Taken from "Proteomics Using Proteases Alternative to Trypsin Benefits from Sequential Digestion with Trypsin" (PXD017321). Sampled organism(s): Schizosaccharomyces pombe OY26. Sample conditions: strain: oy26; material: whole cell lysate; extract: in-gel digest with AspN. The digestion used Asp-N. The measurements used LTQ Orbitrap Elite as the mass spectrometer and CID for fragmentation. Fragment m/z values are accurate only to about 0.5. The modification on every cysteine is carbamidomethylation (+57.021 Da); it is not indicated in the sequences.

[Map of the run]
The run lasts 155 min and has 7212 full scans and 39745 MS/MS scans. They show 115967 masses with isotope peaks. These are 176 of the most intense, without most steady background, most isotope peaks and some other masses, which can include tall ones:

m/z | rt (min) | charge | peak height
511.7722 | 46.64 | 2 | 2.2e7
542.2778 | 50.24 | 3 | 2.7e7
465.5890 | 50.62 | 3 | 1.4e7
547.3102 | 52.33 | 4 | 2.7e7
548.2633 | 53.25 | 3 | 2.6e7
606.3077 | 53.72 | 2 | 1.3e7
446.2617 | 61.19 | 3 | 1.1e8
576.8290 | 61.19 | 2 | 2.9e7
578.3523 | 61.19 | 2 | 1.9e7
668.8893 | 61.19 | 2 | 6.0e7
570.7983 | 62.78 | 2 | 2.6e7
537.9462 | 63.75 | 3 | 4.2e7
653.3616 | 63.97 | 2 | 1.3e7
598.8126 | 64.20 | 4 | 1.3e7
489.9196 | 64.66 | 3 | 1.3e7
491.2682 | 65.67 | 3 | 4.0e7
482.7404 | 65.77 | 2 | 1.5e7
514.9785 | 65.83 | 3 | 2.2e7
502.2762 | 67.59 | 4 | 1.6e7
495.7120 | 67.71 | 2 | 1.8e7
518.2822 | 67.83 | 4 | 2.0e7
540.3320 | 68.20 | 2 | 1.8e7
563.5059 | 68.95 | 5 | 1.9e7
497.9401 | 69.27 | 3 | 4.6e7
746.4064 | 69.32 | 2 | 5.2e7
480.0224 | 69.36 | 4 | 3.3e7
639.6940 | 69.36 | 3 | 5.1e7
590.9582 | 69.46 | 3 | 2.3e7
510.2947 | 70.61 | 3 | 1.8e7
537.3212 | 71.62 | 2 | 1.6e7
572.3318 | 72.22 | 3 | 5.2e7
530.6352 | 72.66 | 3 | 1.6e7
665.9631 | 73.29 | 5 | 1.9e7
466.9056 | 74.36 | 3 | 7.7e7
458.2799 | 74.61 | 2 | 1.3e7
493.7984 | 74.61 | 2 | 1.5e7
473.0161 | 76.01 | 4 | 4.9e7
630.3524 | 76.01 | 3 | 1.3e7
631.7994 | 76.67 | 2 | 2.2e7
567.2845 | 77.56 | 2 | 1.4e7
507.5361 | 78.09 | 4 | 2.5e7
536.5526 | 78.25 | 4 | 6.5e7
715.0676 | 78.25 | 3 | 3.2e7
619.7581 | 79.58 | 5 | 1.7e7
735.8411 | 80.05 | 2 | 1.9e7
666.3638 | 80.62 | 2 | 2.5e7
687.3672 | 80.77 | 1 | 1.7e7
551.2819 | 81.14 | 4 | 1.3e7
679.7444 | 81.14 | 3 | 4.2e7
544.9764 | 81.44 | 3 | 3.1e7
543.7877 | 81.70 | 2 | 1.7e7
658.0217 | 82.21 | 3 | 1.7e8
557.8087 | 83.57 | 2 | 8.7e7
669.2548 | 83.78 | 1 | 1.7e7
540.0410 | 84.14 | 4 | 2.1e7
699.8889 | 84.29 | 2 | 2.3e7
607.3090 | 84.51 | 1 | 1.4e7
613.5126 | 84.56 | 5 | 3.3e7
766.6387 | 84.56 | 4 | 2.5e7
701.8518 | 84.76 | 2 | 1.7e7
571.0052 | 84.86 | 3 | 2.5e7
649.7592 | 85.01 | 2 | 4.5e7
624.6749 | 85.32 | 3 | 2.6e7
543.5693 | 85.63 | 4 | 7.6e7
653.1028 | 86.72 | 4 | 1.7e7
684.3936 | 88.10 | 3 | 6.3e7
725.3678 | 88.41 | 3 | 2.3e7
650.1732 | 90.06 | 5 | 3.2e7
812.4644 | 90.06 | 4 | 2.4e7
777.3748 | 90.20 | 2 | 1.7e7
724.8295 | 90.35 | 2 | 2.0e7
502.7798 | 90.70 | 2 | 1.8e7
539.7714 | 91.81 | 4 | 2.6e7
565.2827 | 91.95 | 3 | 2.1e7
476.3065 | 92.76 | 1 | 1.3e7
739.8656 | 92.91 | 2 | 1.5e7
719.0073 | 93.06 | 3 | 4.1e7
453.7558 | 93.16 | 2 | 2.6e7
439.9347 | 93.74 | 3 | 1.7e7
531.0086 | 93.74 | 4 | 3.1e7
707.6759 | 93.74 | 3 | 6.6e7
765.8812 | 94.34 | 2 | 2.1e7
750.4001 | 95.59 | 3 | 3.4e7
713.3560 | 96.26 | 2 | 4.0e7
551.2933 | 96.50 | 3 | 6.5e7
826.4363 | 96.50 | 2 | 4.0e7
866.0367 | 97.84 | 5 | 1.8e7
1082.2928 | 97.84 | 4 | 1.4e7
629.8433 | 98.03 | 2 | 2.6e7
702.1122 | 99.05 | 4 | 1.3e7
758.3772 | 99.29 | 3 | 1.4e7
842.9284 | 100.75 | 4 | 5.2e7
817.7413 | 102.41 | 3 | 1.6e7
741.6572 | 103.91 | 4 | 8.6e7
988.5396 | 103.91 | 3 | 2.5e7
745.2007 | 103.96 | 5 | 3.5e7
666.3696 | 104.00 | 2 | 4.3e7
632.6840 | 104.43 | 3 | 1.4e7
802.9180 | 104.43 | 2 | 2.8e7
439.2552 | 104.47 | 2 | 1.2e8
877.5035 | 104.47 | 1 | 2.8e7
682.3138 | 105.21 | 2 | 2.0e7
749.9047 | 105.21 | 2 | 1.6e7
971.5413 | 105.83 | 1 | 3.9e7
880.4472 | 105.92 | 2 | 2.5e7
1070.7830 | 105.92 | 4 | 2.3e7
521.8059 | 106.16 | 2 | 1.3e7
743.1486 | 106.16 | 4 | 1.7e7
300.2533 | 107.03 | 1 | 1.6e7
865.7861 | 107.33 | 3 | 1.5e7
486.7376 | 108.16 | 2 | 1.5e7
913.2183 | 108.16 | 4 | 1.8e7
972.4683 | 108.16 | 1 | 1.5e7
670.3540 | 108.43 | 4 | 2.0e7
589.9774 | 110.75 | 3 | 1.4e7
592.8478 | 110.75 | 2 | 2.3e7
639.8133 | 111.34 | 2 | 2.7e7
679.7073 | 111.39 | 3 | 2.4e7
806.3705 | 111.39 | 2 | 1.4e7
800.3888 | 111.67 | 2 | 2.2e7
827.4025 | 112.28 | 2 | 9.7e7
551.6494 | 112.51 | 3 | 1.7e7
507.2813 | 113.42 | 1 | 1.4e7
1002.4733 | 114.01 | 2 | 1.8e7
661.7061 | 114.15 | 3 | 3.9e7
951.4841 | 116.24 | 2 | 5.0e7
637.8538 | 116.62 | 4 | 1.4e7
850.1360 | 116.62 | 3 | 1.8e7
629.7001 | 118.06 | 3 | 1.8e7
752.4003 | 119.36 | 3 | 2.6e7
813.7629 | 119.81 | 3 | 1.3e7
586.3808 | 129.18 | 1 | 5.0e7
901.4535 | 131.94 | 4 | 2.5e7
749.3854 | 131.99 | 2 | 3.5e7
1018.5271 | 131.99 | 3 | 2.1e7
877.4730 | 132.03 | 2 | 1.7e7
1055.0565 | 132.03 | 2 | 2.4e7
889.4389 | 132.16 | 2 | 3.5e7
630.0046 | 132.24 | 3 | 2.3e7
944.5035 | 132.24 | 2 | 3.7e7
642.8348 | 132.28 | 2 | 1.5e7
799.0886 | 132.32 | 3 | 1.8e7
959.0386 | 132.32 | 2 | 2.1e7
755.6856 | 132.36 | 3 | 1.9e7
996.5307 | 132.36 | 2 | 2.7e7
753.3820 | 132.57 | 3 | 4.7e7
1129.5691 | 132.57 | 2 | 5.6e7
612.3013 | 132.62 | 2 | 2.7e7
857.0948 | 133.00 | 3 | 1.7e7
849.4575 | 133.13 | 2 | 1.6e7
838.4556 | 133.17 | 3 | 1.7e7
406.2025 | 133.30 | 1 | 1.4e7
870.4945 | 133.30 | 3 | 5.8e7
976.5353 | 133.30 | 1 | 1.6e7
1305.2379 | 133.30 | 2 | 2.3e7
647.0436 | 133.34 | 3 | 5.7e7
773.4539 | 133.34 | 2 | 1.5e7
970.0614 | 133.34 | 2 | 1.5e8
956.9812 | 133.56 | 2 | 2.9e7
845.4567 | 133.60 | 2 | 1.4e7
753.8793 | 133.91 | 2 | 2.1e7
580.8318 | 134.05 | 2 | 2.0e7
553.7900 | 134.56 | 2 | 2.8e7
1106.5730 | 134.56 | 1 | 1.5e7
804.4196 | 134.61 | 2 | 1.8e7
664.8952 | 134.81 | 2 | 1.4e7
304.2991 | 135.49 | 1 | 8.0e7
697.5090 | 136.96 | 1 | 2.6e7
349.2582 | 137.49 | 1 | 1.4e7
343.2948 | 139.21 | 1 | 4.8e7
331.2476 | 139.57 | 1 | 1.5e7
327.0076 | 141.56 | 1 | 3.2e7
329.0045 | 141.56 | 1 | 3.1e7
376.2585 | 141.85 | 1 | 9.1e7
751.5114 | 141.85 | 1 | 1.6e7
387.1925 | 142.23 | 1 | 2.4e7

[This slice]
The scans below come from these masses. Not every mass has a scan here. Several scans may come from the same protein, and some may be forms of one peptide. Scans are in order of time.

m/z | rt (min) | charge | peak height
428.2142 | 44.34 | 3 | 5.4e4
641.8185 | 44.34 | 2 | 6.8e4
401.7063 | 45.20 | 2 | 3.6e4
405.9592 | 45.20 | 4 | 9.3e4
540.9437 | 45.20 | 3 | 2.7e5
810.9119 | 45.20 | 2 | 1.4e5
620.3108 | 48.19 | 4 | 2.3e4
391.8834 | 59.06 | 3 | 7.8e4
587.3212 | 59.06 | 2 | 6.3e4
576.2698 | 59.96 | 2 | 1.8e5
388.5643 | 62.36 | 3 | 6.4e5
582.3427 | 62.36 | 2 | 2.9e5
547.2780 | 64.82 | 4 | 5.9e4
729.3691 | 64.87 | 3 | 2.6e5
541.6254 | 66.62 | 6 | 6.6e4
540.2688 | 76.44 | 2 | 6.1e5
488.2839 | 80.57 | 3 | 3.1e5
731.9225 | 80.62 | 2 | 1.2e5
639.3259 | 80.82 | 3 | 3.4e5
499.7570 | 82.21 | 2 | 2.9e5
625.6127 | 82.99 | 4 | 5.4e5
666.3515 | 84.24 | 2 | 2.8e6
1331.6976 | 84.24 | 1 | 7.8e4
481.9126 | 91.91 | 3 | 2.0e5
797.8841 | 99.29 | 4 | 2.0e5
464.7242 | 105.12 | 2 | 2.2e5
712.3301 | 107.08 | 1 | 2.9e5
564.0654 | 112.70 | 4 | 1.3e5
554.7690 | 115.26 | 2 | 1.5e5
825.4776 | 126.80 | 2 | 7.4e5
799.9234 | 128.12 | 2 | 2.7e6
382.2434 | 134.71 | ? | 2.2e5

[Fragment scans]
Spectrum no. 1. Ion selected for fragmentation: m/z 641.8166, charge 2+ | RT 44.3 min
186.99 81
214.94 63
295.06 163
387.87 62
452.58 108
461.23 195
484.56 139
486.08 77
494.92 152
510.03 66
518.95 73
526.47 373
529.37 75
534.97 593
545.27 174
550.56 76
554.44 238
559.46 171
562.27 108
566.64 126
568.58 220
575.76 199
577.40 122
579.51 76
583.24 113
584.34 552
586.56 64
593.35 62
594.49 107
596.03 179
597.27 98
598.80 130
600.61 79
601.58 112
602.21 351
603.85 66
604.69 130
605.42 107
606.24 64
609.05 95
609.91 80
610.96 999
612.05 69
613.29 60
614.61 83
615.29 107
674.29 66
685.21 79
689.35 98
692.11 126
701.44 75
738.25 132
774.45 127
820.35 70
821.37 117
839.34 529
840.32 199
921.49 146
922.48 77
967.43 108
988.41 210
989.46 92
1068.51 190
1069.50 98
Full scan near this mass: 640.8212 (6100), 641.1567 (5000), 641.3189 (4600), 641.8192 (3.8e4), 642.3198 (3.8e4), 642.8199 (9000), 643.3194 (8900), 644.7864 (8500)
Peptide: DVTKTRGTEFE
Probability correct: 99%
Alternative assignments: nothing close
Source protein: Putative ATP-dependent RNA helicase ste13 (ste13, Q09181)
Ions assigned: 534.97 -> y9^2, 584.34 -> y10^2, 839.34 -> y7, 988.41 -> b9, 840.32 -> y7+i, 1068.51 -> y9, 545.27 -> b5, 295.06 -> y2, 494.92 -> b9^2, 738.25 -> y6, 821.37 -> y7-H2O, 967.43 -> y8, 1069.50 -> y9+i, 989.46 -> b9+i, 186.99 -> a2, 701.44 -> b6, 214.94 -> b2

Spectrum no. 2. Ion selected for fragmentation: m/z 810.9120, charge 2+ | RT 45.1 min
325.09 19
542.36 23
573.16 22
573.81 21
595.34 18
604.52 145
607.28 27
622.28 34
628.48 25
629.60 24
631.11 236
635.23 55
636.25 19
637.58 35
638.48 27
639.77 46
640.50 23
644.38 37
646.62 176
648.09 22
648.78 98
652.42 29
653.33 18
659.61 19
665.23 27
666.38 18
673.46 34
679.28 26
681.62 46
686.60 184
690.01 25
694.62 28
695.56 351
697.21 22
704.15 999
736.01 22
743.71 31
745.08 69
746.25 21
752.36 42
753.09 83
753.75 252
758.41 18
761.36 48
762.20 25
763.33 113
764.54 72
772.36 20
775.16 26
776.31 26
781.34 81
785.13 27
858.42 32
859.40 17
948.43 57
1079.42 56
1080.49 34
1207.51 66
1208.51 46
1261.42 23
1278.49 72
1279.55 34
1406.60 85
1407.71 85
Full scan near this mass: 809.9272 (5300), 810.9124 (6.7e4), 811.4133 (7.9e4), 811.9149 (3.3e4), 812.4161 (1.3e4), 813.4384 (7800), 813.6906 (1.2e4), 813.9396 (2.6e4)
Peptide: DRESFKGQMKAQPV
Probability correct: 99%
Alternative assignments: nothing close
Source protein: Putative ATP-dependent RNA helicase ste13 (ste13, Q09181)
Ions assigned: 704.15 -> b12^2, 753.75 -> y13^2, 604.52 -> b10^2, 763.33 -> b6, 1406.60 -> b12, 1407.71 -> b12+i, 1278.49 -> b11, 1207.51 -> b10, 948.43 -> b8, 1079.42 -> b9, 635.23 -> b5, 1208.51 -> b10+i, 1279.55 -> b11+i, 1080.49 -> b9+i, 858.42 -> y8, 607.28 -> a5, 542.36 -> y5, 636.25 -> b5+i, 325.09 -> y3-H2O, 859.40 -> y8+i

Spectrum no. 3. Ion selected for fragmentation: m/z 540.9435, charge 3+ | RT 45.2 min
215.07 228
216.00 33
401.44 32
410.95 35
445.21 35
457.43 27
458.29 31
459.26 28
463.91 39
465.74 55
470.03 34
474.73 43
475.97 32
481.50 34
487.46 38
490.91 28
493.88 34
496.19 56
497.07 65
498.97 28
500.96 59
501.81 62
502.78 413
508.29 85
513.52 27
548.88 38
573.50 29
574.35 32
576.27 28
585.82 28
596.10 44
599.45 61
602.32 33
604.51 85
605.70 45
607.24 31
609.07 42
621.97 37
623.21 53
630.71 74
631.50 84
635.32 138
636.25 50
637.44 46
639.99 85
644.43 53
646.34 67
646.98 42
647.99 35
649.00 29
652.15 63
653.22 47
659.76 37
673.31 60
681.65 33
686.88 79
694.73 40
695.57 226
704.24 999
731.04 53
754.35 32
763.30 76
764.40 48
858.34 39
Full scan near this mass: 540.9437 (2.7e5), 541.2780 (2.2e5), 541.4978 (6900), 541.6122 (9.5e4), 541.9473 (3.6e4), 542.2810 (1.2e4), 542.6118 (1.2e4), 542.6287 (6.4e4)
Same neutral mass as scan 2, at another charge and at about the same time. Shared peaks include that scan's b5, b6, b10^2, b12^2 and y8.
Peptide: DRESFKGQMKAQPV
Probability correct: 99%
Alternative assignments: nothing close
Source protein: Putative ATP-dependent RNA helicase ste13 (ste13, Q09181)
Ions assigned: 704.24 -> b12^2, 502.78 -> y13^3, 215.07 -> y2, 635.32 -> b5, 604.51 -> b10^2, 639.99 -> b11^2, 763.30 -> b6, 673.31 -> y6, 636.25 -> b5+i, 764.40 -> b6+i, 858.34 -> y8

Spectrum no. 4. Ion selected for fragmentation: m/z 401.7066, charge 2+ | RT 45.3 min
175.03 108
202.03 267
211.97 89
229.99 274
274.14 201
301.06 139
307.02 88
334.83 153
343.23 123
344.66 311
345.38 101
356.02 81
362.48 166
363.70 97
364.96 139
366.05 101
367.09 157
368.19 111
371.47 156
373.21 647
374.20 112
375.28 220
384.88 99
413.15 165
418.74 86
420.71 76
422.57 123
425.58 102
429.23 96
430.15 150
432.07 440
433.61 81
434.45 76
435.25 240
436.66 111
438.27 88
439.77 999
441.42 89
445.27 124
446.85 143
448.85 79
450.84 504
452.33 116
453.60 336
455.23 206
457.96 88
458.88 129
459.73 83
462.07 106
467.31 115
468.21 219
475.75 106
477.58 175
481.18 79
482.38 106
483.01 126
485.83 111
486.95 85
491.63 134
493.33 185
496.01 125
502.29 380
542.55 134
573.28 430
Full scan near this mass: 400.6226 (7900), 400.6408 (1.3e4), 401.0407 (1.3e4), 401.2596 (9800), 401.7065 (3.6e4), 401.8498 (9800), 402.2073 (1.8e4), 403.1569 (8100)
Peptide: DNAEVRV
Probability correct: 99%
Alternative assignments: nothing close
Source protein: Probable T-complex protein 1 subunit eta (cct7, P87153)
Ions assigned: 373.21 -> y3, 573.28 -> y5, 502.29 -> y4, 344.66 -> y6^2, 229.99 -> b2, 202.03 -> a2, 274.14 -> y2, 430.15 -> b4, 301.06 -> b3, 374.20 -> y3+i

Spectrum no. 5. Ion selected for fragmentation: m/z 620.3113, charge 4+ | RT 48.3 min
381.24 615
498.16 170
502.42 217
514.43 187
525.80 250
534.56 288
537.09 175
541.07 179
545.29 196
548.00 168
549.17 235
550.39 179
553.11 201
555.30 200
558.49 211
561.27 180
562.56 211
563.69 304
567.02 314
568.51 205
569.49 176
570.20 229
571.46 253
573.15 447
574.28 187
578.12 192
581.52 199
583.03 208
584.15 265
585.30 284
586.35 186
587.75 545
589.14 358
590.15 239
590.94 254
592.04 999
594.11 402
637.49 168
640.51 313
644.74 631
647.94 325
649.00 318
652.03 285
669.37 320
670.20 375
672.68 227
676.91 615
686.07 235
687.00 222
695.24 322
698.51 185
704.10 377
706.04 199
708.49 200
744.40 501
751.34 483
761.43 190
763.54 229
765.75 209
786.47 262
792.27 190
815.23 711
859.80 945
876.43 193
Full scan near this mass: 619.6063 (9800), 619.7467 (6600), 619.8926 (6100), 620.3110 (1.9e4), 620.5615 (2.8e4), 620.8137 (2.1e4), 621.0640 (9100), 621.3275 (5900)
Peptide: DRESFKGQMKAQPVDMRPKTE
Probability correct: 90%
Alternative assignments: nothing close
Source protein: Putative ATP-dependent RNA helicase ste13 (ste13, Q09181)
Ions assigned: 859.80 -> b15^2, 704.10 -> b12^2, 876.43 -> y7, 761.43 -> y6

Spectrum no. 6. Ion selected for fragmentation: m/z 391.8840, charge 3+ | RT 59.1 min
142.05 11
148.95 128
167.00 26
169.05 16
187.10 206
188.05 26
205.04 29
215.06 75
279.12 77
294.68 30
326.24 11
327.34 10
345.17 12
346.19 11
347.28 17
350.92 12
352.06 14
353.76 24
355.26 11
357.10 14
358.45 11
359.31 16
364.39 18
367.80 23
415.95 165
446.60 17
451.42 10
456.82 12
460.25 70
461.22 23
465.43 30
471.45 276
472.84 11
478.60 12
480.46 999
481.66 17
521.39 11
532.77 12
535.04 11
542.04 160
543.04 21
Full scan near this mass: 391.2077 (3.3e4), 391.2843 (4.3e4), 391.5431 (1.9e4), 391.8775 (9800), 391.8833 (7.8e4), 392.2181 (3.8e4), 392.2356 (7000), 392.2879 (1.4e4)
Peptide: DVELELKAEK
Probability correct: 98%
Alternative assignments: nothing close
Source protein: Probable T-complex protein 1 subunit eta (cct7, P87153)
Ions assigned: 480.46 -> y8^2, 471.45 -> y8-H2O^2, 187.10 -> a2, 415.95 -> y7^2, 215.06 -> b2, 294.68 -> y5^2, 353.76 -> y9^3

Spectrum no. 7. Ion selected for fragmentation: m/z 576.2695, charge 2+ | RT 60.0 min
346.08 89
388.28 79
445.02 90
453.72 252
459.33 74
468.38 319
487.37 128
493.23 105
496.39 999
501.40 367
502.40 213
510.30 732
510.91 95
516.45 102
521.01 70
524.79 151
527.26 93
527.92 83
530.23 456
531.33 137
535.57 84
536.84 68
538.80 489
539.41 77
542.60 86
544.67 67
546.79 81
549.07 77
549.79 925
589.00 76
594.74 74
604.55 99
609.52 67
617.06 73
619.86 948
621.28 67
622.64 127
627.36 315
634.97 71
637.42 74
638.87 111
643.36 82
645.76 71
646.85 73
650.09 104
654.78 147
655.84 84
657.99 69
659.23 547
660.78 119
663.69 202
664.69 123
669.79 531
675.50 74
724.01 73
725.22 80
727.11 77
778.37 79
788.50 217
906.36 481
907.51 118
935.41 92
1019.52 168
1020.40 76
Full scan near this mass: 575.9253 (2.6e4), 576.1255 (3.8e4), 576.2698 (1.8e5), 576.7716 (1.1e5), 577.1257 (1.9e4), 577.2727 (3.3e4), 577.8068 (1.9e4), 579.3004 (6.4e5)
Peptide: DTFEERQIGG
Probability correct: 99%
Alternative assignments: nothing close
Source protein: Probable T-complex protein 1 subunit eta (cct7, P87153)
Ions assigned: 659.23 -> y6, 538.80 -> b9^2, 906.36 -> b7, 530.23 -> y5, 468.38 -> y8^2, 788.50 -> y7, 1019.52 -> b8, 531.33 -> y5+i, 907.51 -> b7+i, 493.23 -> b4, 935.41 -> y8, 346.08 -> b3-H2O, 778.37 -> b6, 1020.40 -> b8+i

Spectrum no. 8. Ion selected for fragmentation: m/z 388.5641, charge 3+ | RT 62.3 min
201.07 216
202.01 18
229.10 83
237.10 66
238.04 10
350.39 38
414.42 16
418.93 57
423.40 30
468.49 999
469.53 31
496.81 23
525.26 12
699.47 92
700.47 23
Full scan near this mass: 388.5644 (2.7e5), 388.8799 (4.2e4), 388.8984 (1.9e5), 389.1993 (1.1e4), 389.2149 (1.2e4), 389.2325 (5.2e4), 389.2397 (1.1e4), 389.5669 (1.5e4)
Peptide: DIVHPAAKTLV
Probability correct: 90%
Alternative assignments: nothing close
Source protein: Probable T-complex protein 1 subunit eta (cct7, P87153)
Ions assigned: 468.49 -> y9^2, 201.07 -> a2, 699.47 -> y7, 229.10 -> b2, 418.93 -> y8^2, 700.47 -> y7+i

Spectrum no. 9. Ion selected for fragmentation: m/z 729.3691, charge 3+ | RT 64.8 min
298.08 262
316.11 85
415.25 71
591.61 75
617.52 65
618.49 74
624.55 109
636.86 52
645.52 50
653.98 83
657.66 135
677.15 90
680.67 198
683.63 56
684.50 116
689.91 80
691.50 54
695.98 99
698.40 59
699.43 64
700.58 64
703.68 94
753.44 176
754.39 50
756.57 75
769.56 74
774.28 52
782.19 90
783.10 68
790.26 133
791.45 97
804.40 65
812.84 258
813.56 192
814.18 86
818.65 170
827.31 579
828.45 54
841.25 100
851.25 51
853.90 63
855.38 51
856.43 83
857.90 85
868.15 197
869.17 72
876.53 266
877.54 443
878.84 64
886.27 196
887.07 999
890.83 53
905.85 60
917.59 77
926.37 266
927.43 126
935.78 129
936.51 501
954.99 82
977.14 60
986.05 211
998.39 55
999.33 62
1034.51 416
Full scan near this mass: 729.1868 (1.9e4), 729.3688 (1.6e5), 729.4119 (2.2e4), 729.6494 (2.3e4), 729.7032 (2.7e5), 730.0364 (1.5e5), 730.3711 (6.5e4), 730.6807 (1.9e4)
Peptide: DTVVFSLNKKCEFNKNAAT
Probability correct: 99%
Alternative assignments: nothing close
Source protein: DNA-directed RNA polymerases I and III subunit RPAC1 (rpc40, O94616)
Ions assigned: 877.54 -> y15-H2O^2 or y8-NH3, 1034.51 -> b18^2, 876.53 -> b8, 298.08 -> b3-H2O, 812.84 -> y14^2, 886.27 -> y15^2, 657.66 -> y17^3, 935.78 -> y16^2, 624.55 -> y16^3, 316.11 -> b3, 769.56 -> y13^2, 415.25 -> b4

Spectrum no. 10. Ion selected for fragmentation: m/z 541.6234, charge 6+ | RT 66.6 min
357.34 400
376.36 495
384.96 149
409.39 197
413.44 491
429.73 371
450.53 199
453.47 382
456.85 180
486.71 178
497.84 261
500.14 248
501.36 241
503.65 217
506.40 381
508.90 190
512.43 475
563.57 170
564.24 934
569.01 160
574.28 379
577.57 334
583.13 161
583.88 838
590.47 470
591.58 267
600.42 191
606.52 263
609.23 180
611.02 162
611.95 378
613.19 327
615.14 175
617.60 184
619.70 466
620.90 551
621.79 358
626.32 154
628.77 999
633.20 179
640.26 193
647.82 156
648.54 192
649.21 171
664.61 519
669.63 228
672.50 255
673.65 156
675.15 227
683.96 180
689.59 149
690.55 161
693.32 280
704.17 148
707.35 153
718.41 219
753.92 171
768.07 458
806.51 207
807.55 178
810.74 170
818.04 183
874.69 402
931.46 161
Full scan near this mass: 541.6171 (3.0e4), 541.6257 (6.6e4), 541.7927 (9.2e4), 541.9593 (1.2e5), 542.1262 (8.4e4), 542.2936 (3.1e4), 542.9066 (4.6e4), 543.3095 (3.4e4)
Peptide: DAVKFQKCFPKGVIELEEGPDGKKQARVA
Probability correct: 85%
Alternative assignments: something else - 15%
Source protein: DNA-directed RNA polymerases I and III subunit RPAC1 (rpc40, O94616)
Ions assigned: 874.69 -> b15^2, 672.50 -> y6, 409.39 -> b7^2

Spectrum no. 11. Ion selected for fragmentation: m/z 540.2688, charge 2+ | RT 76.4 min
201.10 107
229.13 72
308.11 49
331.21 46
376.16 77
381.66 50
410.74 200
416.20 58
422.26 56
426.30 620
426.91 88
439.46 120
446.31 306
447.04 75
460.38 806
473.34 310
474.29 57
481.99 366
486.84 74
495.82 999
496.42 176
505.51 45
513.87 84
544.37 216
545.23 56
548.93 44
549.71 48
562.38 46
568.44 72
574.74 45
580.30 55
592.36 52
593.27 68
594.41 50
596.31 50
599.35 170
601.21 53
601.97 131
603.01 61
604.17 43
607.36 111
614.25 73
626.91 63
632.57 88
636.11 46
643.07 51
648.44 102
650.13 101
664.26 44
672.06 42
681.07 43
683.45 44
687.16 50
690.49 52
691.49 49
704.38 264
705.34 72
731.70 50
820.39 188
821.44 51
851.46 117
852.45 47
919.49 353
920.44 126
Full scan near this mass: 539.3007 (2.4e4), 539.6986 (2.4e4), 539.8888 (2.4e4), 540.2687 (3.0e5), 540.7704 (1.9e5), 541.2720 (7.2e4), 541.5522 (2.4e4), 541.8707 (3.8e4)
Peptide: DIFCAGRVAA
Probability correct: 99%
Alternative assignments: nothing close
Source protein: Probable T-complex protein 1 subunit eta (cct7, P87153)
Ions assigned: 495.82 -> b9^2, 460.38 -> b8^2, 426.30 -> y8^2, 919.49 -> b8, 473.34 -> y5, 704.38 -> y7, 544.37 -> y6, 410.74 -> b7^2, 820.39 -> b7, 920.44 -> b8+i, 851.46 -> y8, 607.36 -> b5, 201.10 -> a2, 376.16 -> b3, 705.34 -> y7+i, 229.13 -> b2, 416.20 -> y4, 474.29 -> y5+i, 545.23 -> y6+i, 821.44 -> b7+i, 852.45 -> y8+i, 664.26 -> b6

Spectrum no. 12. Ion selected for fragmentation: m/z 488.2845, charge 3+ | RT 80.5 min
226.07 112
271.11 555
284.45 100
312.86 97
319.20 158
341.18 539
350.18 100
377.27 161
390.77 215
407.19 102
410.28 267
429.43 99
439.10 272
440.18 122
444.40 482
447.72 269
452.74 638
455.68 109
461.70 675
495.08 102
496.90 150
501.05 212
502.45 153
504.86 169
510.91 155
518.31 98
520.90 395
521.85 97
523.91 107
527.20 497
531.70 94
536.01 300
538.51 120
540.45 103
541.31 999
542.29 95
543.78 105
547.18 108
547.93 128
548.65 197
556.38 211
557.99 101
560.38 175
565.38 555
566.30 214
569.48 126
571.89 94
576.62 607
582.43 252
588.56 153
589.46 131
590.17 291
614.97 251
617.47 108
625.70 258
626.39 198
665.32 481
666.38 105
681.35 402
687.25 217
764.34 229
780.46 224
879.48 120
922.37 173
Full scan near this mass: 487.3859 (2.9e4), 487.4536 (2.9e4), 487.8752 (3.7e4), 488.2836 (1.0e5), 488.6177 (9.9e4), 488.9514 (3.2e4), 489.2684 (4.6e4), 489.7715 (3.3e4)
Peptide: DTVHIVVGTPGRVL
Probability correct: 99%
Alternative assignments: nothing close
Source protein: Putative ATP-dependent RNA helicase ste13 (ste13, Q09181)
Ions assigned: 541.31 -> y5, 461.70 -> b9^2, 452.74 -> b9-H2O^2, 271.11 -> y5^2, 444.40 -> y4, 665.32 -> b6, 764.34 -> b7, 922.37 -> b9, 350.18 -> y7^2, 542.29 -> y5+i

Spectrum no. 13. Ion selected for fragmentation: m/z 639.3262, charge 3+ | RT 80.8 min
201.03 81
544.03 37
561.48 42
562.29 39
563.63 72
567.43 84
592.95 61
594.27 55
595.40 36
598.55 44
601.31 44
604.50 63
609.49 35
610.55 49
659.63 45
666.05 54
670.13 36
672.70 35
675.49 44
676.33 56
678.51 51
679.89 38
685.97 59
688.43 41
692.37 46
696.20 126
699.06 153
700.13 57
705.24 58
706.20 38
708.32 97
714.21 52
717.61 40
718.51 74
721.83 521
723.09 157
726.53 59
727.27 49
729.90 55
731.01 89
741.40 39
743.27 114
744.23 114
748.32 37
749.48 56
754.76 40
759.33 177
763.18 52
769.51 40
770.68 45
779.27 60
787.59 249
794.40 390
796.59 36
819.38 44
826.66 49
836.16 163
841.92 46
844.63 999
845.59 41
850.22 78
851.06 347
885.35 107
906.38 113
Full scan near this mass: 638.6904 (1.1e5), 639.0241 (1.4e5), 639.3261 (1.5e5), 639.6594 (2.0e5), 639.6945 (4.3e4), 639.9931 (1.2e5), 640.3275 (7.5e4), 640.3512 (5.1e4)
Peptide: DLNENMIGIKKVPGGAME
Probability correct: 99%
Alternative assignments: nothing close
Source protein: Probable T-complex protein 1 subunit eta (cct7, P87153)
Ions assigned: 844.63 -> y16^2, 787.59 -> y15^2, 723.09 -> y14^2, 885.35 -> b17^2, 201.03 -> a2, 666.05 -> y13^2, 678.51 -> b12^2

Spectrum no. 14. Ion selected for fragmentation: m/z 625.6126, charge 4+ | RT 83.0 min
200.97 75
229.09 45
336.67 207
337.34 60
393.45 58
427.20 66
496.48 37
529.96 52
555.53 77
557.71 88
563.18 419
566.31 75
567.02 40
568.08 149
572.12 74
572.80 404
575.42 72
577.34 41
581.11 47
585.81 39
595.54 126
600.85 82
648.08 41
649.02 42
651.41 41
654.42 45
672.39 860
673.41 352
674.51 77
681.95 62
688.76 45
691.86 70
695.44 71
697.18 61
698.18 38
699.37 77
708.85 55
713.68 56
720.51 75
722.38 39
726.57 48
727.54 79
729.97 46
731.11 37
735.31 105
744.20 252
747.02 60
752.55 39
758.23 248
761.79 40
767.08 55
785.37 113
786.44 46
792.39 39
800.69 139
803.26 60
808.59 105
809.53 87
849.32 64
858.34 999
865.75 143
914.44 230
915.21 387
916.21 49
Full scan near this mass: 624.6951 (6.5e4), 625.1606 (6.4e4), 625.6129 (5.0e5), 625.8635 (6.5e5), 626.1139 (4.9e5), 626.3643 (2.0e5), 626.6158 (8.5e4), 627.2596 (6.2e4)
Peptide: DILARAKNGTGKTAAFVIPSLEKV
Probability correct: 99%
Alternative assignments: nothing close
Source protein: Putative ATP-dependent RNA helicase ste13 (ste13, Q09181)
Ions assigned: 858.34 -> b17^2, 672.39 -> y6, 572.80 -> b17^3, 673.41 -> y6+i, 914.44 -> b18^2, 336.67 -> y6^2, 800.69 -> y16-H2O^2, 785.37 -> y7, 808.59 -> b16^2, 735.31 -> b15^2, 699.37 -> b14^2, 575.42 -> y5, 786.44 -> y7+i, 654.42 -> y6-H2O, 229.09 -> b2

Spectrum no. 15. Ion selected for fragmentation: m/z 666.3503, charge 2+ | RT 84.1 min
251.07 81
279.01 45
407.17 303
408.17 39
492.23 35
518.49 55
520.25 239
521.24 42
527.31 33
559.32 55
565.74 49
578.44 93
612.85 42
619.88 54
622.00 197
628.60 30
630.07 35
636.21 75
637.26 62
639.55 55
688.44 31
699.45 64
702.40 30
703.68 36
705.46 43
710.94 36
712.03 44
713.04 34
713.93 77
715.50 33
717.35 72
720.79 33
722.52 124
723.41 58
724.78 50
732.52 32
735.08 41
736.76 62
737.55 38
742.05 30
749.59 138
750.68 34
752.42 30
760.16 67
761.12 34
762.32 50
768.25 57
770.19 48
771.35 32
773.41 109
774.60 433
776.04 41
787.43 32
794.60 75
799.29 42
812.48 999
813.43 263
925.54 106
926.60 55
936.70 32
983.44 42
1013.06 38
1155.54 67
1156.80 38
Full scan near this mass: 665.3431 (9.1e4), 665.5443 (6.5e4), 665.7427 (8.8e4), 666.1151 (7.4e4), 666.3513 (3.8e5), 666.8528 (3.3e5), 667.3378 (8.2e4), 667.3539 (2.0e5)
Peptide: DYQIPRPLTASA
Probability correct: 99%
Alternative assignments: nothing close
Source protein: Putative ATP-dependent RNA helicase ste13 (ste13, Q09181)
Ions assigned: 812.48 -> y8, 407.17 -> b3, 813.43 -> y8+i, 520.25 -> b4, 622.00 -> b11^2, 773.41 -> b6, 925.54 -> y9, 578.44 -> b10^2, 251.07 -> a2, 1155.54 -> b10, 926.60 -> y9+i, 559.32 -> y6, 279.01 -> b2, 521.24 -> b4+i, 408.17 -> b3+i, 492.23 -> a4, 527.31 -> y10^2, 715.50 -> y7

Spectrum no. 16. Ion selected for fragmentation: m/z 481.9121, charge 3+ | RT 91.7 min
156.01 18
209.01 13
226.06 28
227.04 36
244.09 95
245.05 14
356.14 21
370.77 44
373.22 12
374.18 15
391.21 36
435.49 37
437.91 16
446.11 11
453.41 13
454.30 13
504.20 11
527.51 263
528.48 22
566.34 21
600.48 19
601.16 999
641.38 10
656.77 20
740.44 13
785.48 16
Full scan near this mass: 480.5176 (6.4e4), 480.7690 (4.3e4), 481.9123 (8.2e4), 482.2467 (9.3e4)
Peptide: DQFIAEVERSLH
Probability correct: 99%
Alternative assignments: nothing close
Source protein: Probable T-complex protein 1 subunit eta (cct7, P87153)
Ions assigned: 601.16 -> y10^2, 527.51 -> y9^2, 244.09 -> b2, 370.77 -> y6^2, 435.49 -> y7^2, 227.04 -> b2-NH3, 391.21 -> b3, 226.06 -> b2-H2O, 356.14 -> y3

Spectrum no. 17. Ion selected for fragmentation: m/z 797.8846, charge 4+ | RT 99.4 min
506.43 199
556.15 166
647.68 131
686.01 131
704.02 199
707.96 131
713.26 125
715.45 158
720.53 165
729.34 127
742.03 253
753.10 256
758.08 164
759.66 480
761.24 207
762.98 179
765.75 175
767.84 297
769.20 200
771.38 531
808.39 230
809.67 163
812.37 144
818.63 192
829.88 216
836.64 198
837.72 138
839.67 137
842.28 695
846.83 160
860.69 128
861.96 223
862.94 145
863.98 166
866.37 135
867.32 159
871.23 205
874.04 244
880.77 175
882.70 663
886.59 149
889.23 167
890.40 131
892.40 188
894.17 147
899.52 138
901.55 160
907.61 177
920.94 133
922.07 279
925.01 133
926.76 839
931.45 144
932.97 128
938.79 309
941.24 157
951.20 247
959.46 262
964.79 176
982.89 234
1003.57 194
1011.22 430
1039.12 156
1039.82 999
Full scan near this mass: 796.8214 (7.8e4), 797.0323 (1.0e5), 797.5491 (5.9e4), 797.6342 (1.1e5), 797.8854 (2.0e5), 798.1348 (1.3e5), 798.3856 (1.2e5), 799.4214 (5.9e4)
Peptide: DDLNRVVQAVGGSIQSTCSNIEEKHLGTC with an M+1 precursor
Probability correct: 85%
Alternative assignments: something else - 15%
Source protein: Probable T-complex protein 1 subunit eta (cct7, P87153)
Ions assigned: 1039.82 -> y19^2, 882.70 -> y15^2, 1011.22 -> y18^2, 938.79 -> y16^2, 871.23 -> b17^2, 506.43 -> b9^2, 818.63 -> y14^2, 715.45 -> y6, 812.37 -> b7, 713.26 -> b6 or b14^2

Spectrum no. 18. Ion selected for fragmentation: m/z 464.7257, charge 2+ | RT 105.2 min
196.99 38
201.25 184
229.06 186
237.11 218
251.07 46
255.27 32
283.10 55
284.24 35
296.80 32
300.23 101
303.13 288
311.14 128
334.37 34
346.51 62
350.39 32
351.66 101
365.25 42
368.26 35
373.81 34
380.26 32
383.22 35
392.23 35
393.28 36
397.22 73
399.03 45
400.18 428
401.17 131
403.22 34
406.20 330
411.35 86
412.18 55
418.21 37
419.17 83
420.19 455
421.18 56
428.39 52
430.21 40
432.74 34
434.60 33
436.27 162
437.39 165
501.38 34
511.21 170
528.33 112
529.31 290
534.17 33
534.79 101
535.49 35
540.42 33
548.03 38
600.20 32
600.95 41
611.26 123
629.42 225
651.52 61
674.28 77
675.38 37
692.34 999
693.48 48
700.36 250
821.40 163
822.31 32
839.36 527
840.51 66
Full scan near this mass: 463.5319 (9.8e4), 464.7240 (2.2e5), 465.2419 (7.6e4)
Peptide: DLATQYFA
Probability correct: 99%
Alternative assignments: nothing close
Source protein: Probable T-complex protein 1 subunit eta (cct7, P87153)
Ions assigned: 692.34 -> b6, 839.36 -> b7, 400.18 -> y3, 529.31 -> b5, 700.36 -> y6, 629.42 -> y5, 237.11 -> y2, 229.06 -> b2, 201.25 -> a2, 511.21 -> b5-H2O or y4-NH3, 821.40 -> b7-H2O, 611.26 -> y5-H2O, 528.33 -> y4, 300.23 -> b3, 674.28 -> b6-H2O, 840.51 -> b7+i, 693.48 -> b6+i

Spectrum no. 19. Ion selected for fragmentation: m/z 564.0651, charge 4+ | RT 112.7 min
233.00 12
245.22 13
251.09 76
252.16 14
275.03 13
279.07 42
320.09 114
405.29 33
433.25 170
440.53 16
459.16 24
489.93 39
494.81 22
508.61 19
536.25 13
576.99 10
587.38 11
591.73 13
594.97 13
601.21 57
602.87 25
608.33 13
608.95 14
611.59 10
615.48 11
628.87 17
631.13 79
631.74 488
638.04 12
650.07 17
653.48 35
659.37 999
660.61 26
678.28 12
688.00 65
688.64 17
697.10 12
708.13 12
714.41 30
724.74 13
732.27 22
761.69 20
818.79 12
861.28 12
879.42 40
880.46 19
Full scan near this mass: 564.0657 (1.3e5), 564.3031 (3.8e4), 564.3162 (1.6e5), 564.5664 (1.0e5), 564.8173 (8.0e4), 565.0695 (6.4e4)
Peptide: DYPEINFIGLLIGPRGHTLK
Probability correct: 90%
Alternative assignments: nothing close
Source protein: Branchpoint-bridging protein (bpb1, O74555)
Ions assigned: 659.37 -> y18^3, 631.74 -> y12^2 or b17^3, 433.25 -> y8^2, 251.09 -> a2, 688.00 -> y13^2, 279.07 -> b2, 879.42 -> b7, 489.93 -> y9^2, 602.87 -> y11^2, 459.16 -> y13^3, 732.27 -> b6, 880.46 -> b7+i

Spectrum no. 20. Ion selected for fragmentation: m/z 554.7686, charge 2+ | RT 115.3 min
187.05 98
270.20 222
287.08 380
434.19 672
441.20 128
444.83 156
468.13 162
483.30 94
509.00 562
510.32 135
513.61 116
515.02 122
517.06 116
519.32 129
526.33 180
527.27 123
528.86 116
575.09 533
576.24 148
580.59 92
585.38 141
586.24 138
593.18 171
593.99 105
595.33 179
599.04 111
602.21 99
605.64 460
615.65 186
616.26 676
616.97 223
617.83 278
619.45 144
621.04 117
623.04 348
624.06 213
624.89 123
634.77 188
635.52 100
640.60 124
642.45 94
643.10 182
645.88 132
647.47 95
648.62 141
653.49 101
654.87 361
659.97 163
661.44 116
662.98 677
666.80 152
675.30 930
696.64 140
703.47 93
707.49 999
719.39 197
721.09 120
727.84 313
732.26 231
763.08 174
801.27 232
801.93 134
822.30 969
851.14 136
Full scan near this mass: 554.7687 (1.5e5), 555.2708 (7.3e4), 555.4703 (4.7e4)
Peptide: DPSLYVFPNG
Probability correct: 90%
Alternative assignments: nothing close
Source protein: Putative ATP-dependent RNA helicase ste13 (ste13, Q09181)
Ions assigned: 822.30 -> b7, 675.30 -> b6, 434.19 -> y4, 287.08 -> y3

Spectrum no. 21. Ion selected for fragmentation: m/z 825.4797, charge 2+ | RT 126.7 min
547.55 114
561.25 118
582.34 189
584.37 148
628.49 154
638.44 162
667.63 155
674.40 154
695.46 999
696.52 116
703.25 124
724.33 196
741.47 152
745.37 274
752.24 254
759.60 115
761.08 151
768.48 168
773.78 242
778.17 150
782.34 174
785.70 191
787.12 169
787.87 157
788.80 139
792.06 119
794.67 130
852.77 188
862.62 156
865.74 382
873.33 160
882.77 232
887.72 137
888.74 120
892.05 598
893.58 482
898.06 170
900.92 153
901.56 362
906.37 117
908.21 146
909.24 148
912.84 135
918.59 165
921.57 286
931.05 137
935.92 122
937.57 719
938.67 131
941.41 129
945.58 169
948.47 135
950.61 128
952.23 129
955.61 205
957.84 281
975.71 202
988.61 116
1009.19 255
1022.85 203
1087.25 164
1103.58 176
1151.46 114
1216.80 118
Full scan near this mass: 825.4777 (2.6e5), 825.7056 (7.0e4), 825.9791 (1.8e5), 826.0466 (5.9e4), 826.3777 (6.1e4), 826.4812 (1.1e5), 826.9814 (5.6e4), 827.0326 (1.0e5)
Peptide: (ac)-SLGGPQIPVIVLKEGT
Probability correct: 90%
Alternative assignments: nothing close
Source protein: Probable T-complex protein 1 subunit eta (cct7, P87153)
Ions assigned: 695.46 -> b7, 955.61 -> y9, 582.34 -> b6, 1103.58 -> b11, 1216.80 -> b12, 696.52 -> b7+i, 759.60 -> y7

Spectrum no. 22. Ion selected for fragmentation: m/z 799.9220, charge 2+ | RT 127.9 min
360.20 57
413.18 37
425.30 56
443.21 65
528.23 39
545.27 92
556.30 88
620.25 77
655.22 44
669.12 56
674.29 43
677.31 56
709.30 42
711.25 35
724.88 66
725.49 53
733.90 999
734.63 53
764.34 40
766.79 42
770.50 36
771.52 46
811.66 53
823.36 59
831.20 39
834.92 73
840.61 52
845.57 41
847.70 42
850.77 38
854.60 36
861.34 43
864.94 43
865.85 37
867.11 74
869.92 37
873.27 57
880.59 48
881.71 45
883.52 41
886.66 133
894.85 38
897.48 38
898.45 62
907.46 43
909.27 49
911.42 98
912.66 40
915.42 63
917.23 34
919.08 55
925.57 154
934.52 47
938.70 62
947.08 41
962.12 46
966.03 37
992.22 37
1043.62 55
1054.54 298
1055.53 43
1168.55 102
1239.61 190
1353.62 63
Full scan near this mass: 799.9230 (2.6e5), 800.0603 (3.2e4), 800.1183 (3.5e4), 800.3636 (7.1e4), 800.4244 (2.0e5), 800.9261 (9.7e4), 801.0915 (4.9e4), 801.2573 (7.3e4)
Peptide: (ac)-AESLIQKLENANLN
Probability correct: 99%
Alternative assignments: nothing close
Source protein: Putative ATP-dependent RNA helicase ste13 (ste13, Q09181)
Ions assigned: 733.90 -> b13^2, 1054.54 -> b9, 1239.61 -> b11, 925.57 -> b8, 1168.55 -> b10, 545.27 -> y5, 556.30 -> b5, 443.21 -> b4, 915.42 -> y8, 1353.62 -> b12, 898.45 -> y8-NH3, 360.20 -> y3, 425.30 -> b4-H2O, 1043.62 -> y9, 674.29 -> y6, 907.46 -> b8-H2O, 1055.53 -> b9+i, 413.18 -> y4-H2O

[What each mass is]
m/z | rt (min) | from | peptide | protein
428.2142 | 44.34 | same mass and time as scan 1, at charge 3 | DVTKTRGTEFE | ste13
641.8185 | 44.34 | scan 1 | DVTKTRGTEFE | ste13
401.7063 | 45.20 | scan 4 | DNAEVRV | cct7
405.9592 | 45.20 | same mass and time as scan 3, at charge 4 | DRESFKGQMKAQPV | ste13
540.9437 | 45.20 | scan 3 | DRESFKGQMKAQPV | ste13
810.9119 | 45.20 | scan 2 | DRESFKGQMKAQPV | ste13
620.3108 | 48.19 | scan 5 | DRESFKGQMKAQPVDMRPKTE | ste13
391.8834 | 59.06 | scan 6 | DVELELKAEK | cct7
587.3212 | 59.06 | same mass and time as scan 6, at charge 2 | DVELELKAEK | cct7
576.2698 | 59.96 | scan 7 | DTFEERQIGG | cct7
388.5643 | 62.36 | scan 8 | DIVHPAAKTLV | cct7
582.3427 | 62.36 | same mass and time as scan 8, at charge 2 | DIVHPAAKTLV | cct7
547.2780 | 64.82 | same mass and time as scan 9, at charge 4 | DTVVFSLNKKCEFNKNAAT | rpc40
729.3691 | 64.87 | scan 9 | DTVVFSLNKKCEFNKNAAT | rpc40
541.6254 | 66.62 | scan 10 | DAVKFQKCFPKGVIELEEGPDGKKQARVA | rpc40
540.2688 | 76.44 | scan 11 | DIFCAGRVAA | cct7
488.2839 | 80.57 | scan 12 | DTVHIVVGTPGRVL | ste13
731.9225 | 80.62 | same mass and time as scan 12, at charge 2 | DTVHIVVGTPGRVL | ste13
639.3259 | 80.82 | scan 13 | DLNENMIGIKKVPGGAME | cct7
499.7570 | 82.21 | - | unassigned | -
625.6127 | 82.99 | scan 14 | DILARAKNGTGKTAAFVIPSLEKV | ste13
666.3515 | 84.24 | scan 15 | DYQIPRPLTASA | ste13
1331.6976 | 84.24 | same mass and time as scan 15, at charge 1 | DYQIPRPLTASA | ste13
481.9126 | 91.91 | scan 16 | DQFIAEVERSLH | cct7
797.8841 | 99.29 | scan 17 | DDLNRVVQAVGGSIQSTCSNIEEKHLGTC with an M+1 precursor | cct7
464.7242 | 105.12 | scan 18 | DLATQYFA | cct7
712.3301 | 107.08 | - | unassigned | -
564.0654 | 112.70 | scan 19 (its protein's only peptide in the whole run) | DYPEINFIGLLIGPRGHTLK | bpb1 (rests on one peptide)
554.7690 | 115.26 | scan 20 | DPSLYVFPNG | ste13
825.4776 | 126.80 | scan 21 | (ac)-SLGGPQIPVIVLKEGT | cct7
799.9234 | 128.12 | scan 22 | (ac)-AESLIQKLENANLN | ste13
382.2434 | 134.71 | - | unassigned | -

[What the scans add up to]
- Scans 1, 2, 3, 5, 12, 14, 15, 20 and 22: 8 peptides of Putative ATP-dependent RNA helicase ste13 (ste13, Q09181). These scans cover residues 2-47, 83-106, 161-174 and 412-433 of its 485 residues.
- Scans 4, 6, 7, 8, 11, 13, 16, 17, 18 and 21: 10 peptides of Probable T-complex protein 1 subunit eta (cct7, P87153). These scans cover residues 2-17, 74-84, 194-211, 246-262, 302-309, 312-360 and 384-395 of its 558 residues.
- Scans 9 and 10: 2 peptides of DNA-directed RNA polymerases I and III subunit RPAC1 (rpc40, O94616). These scans cover residues 137-155 and 250-278 of its 348 residues.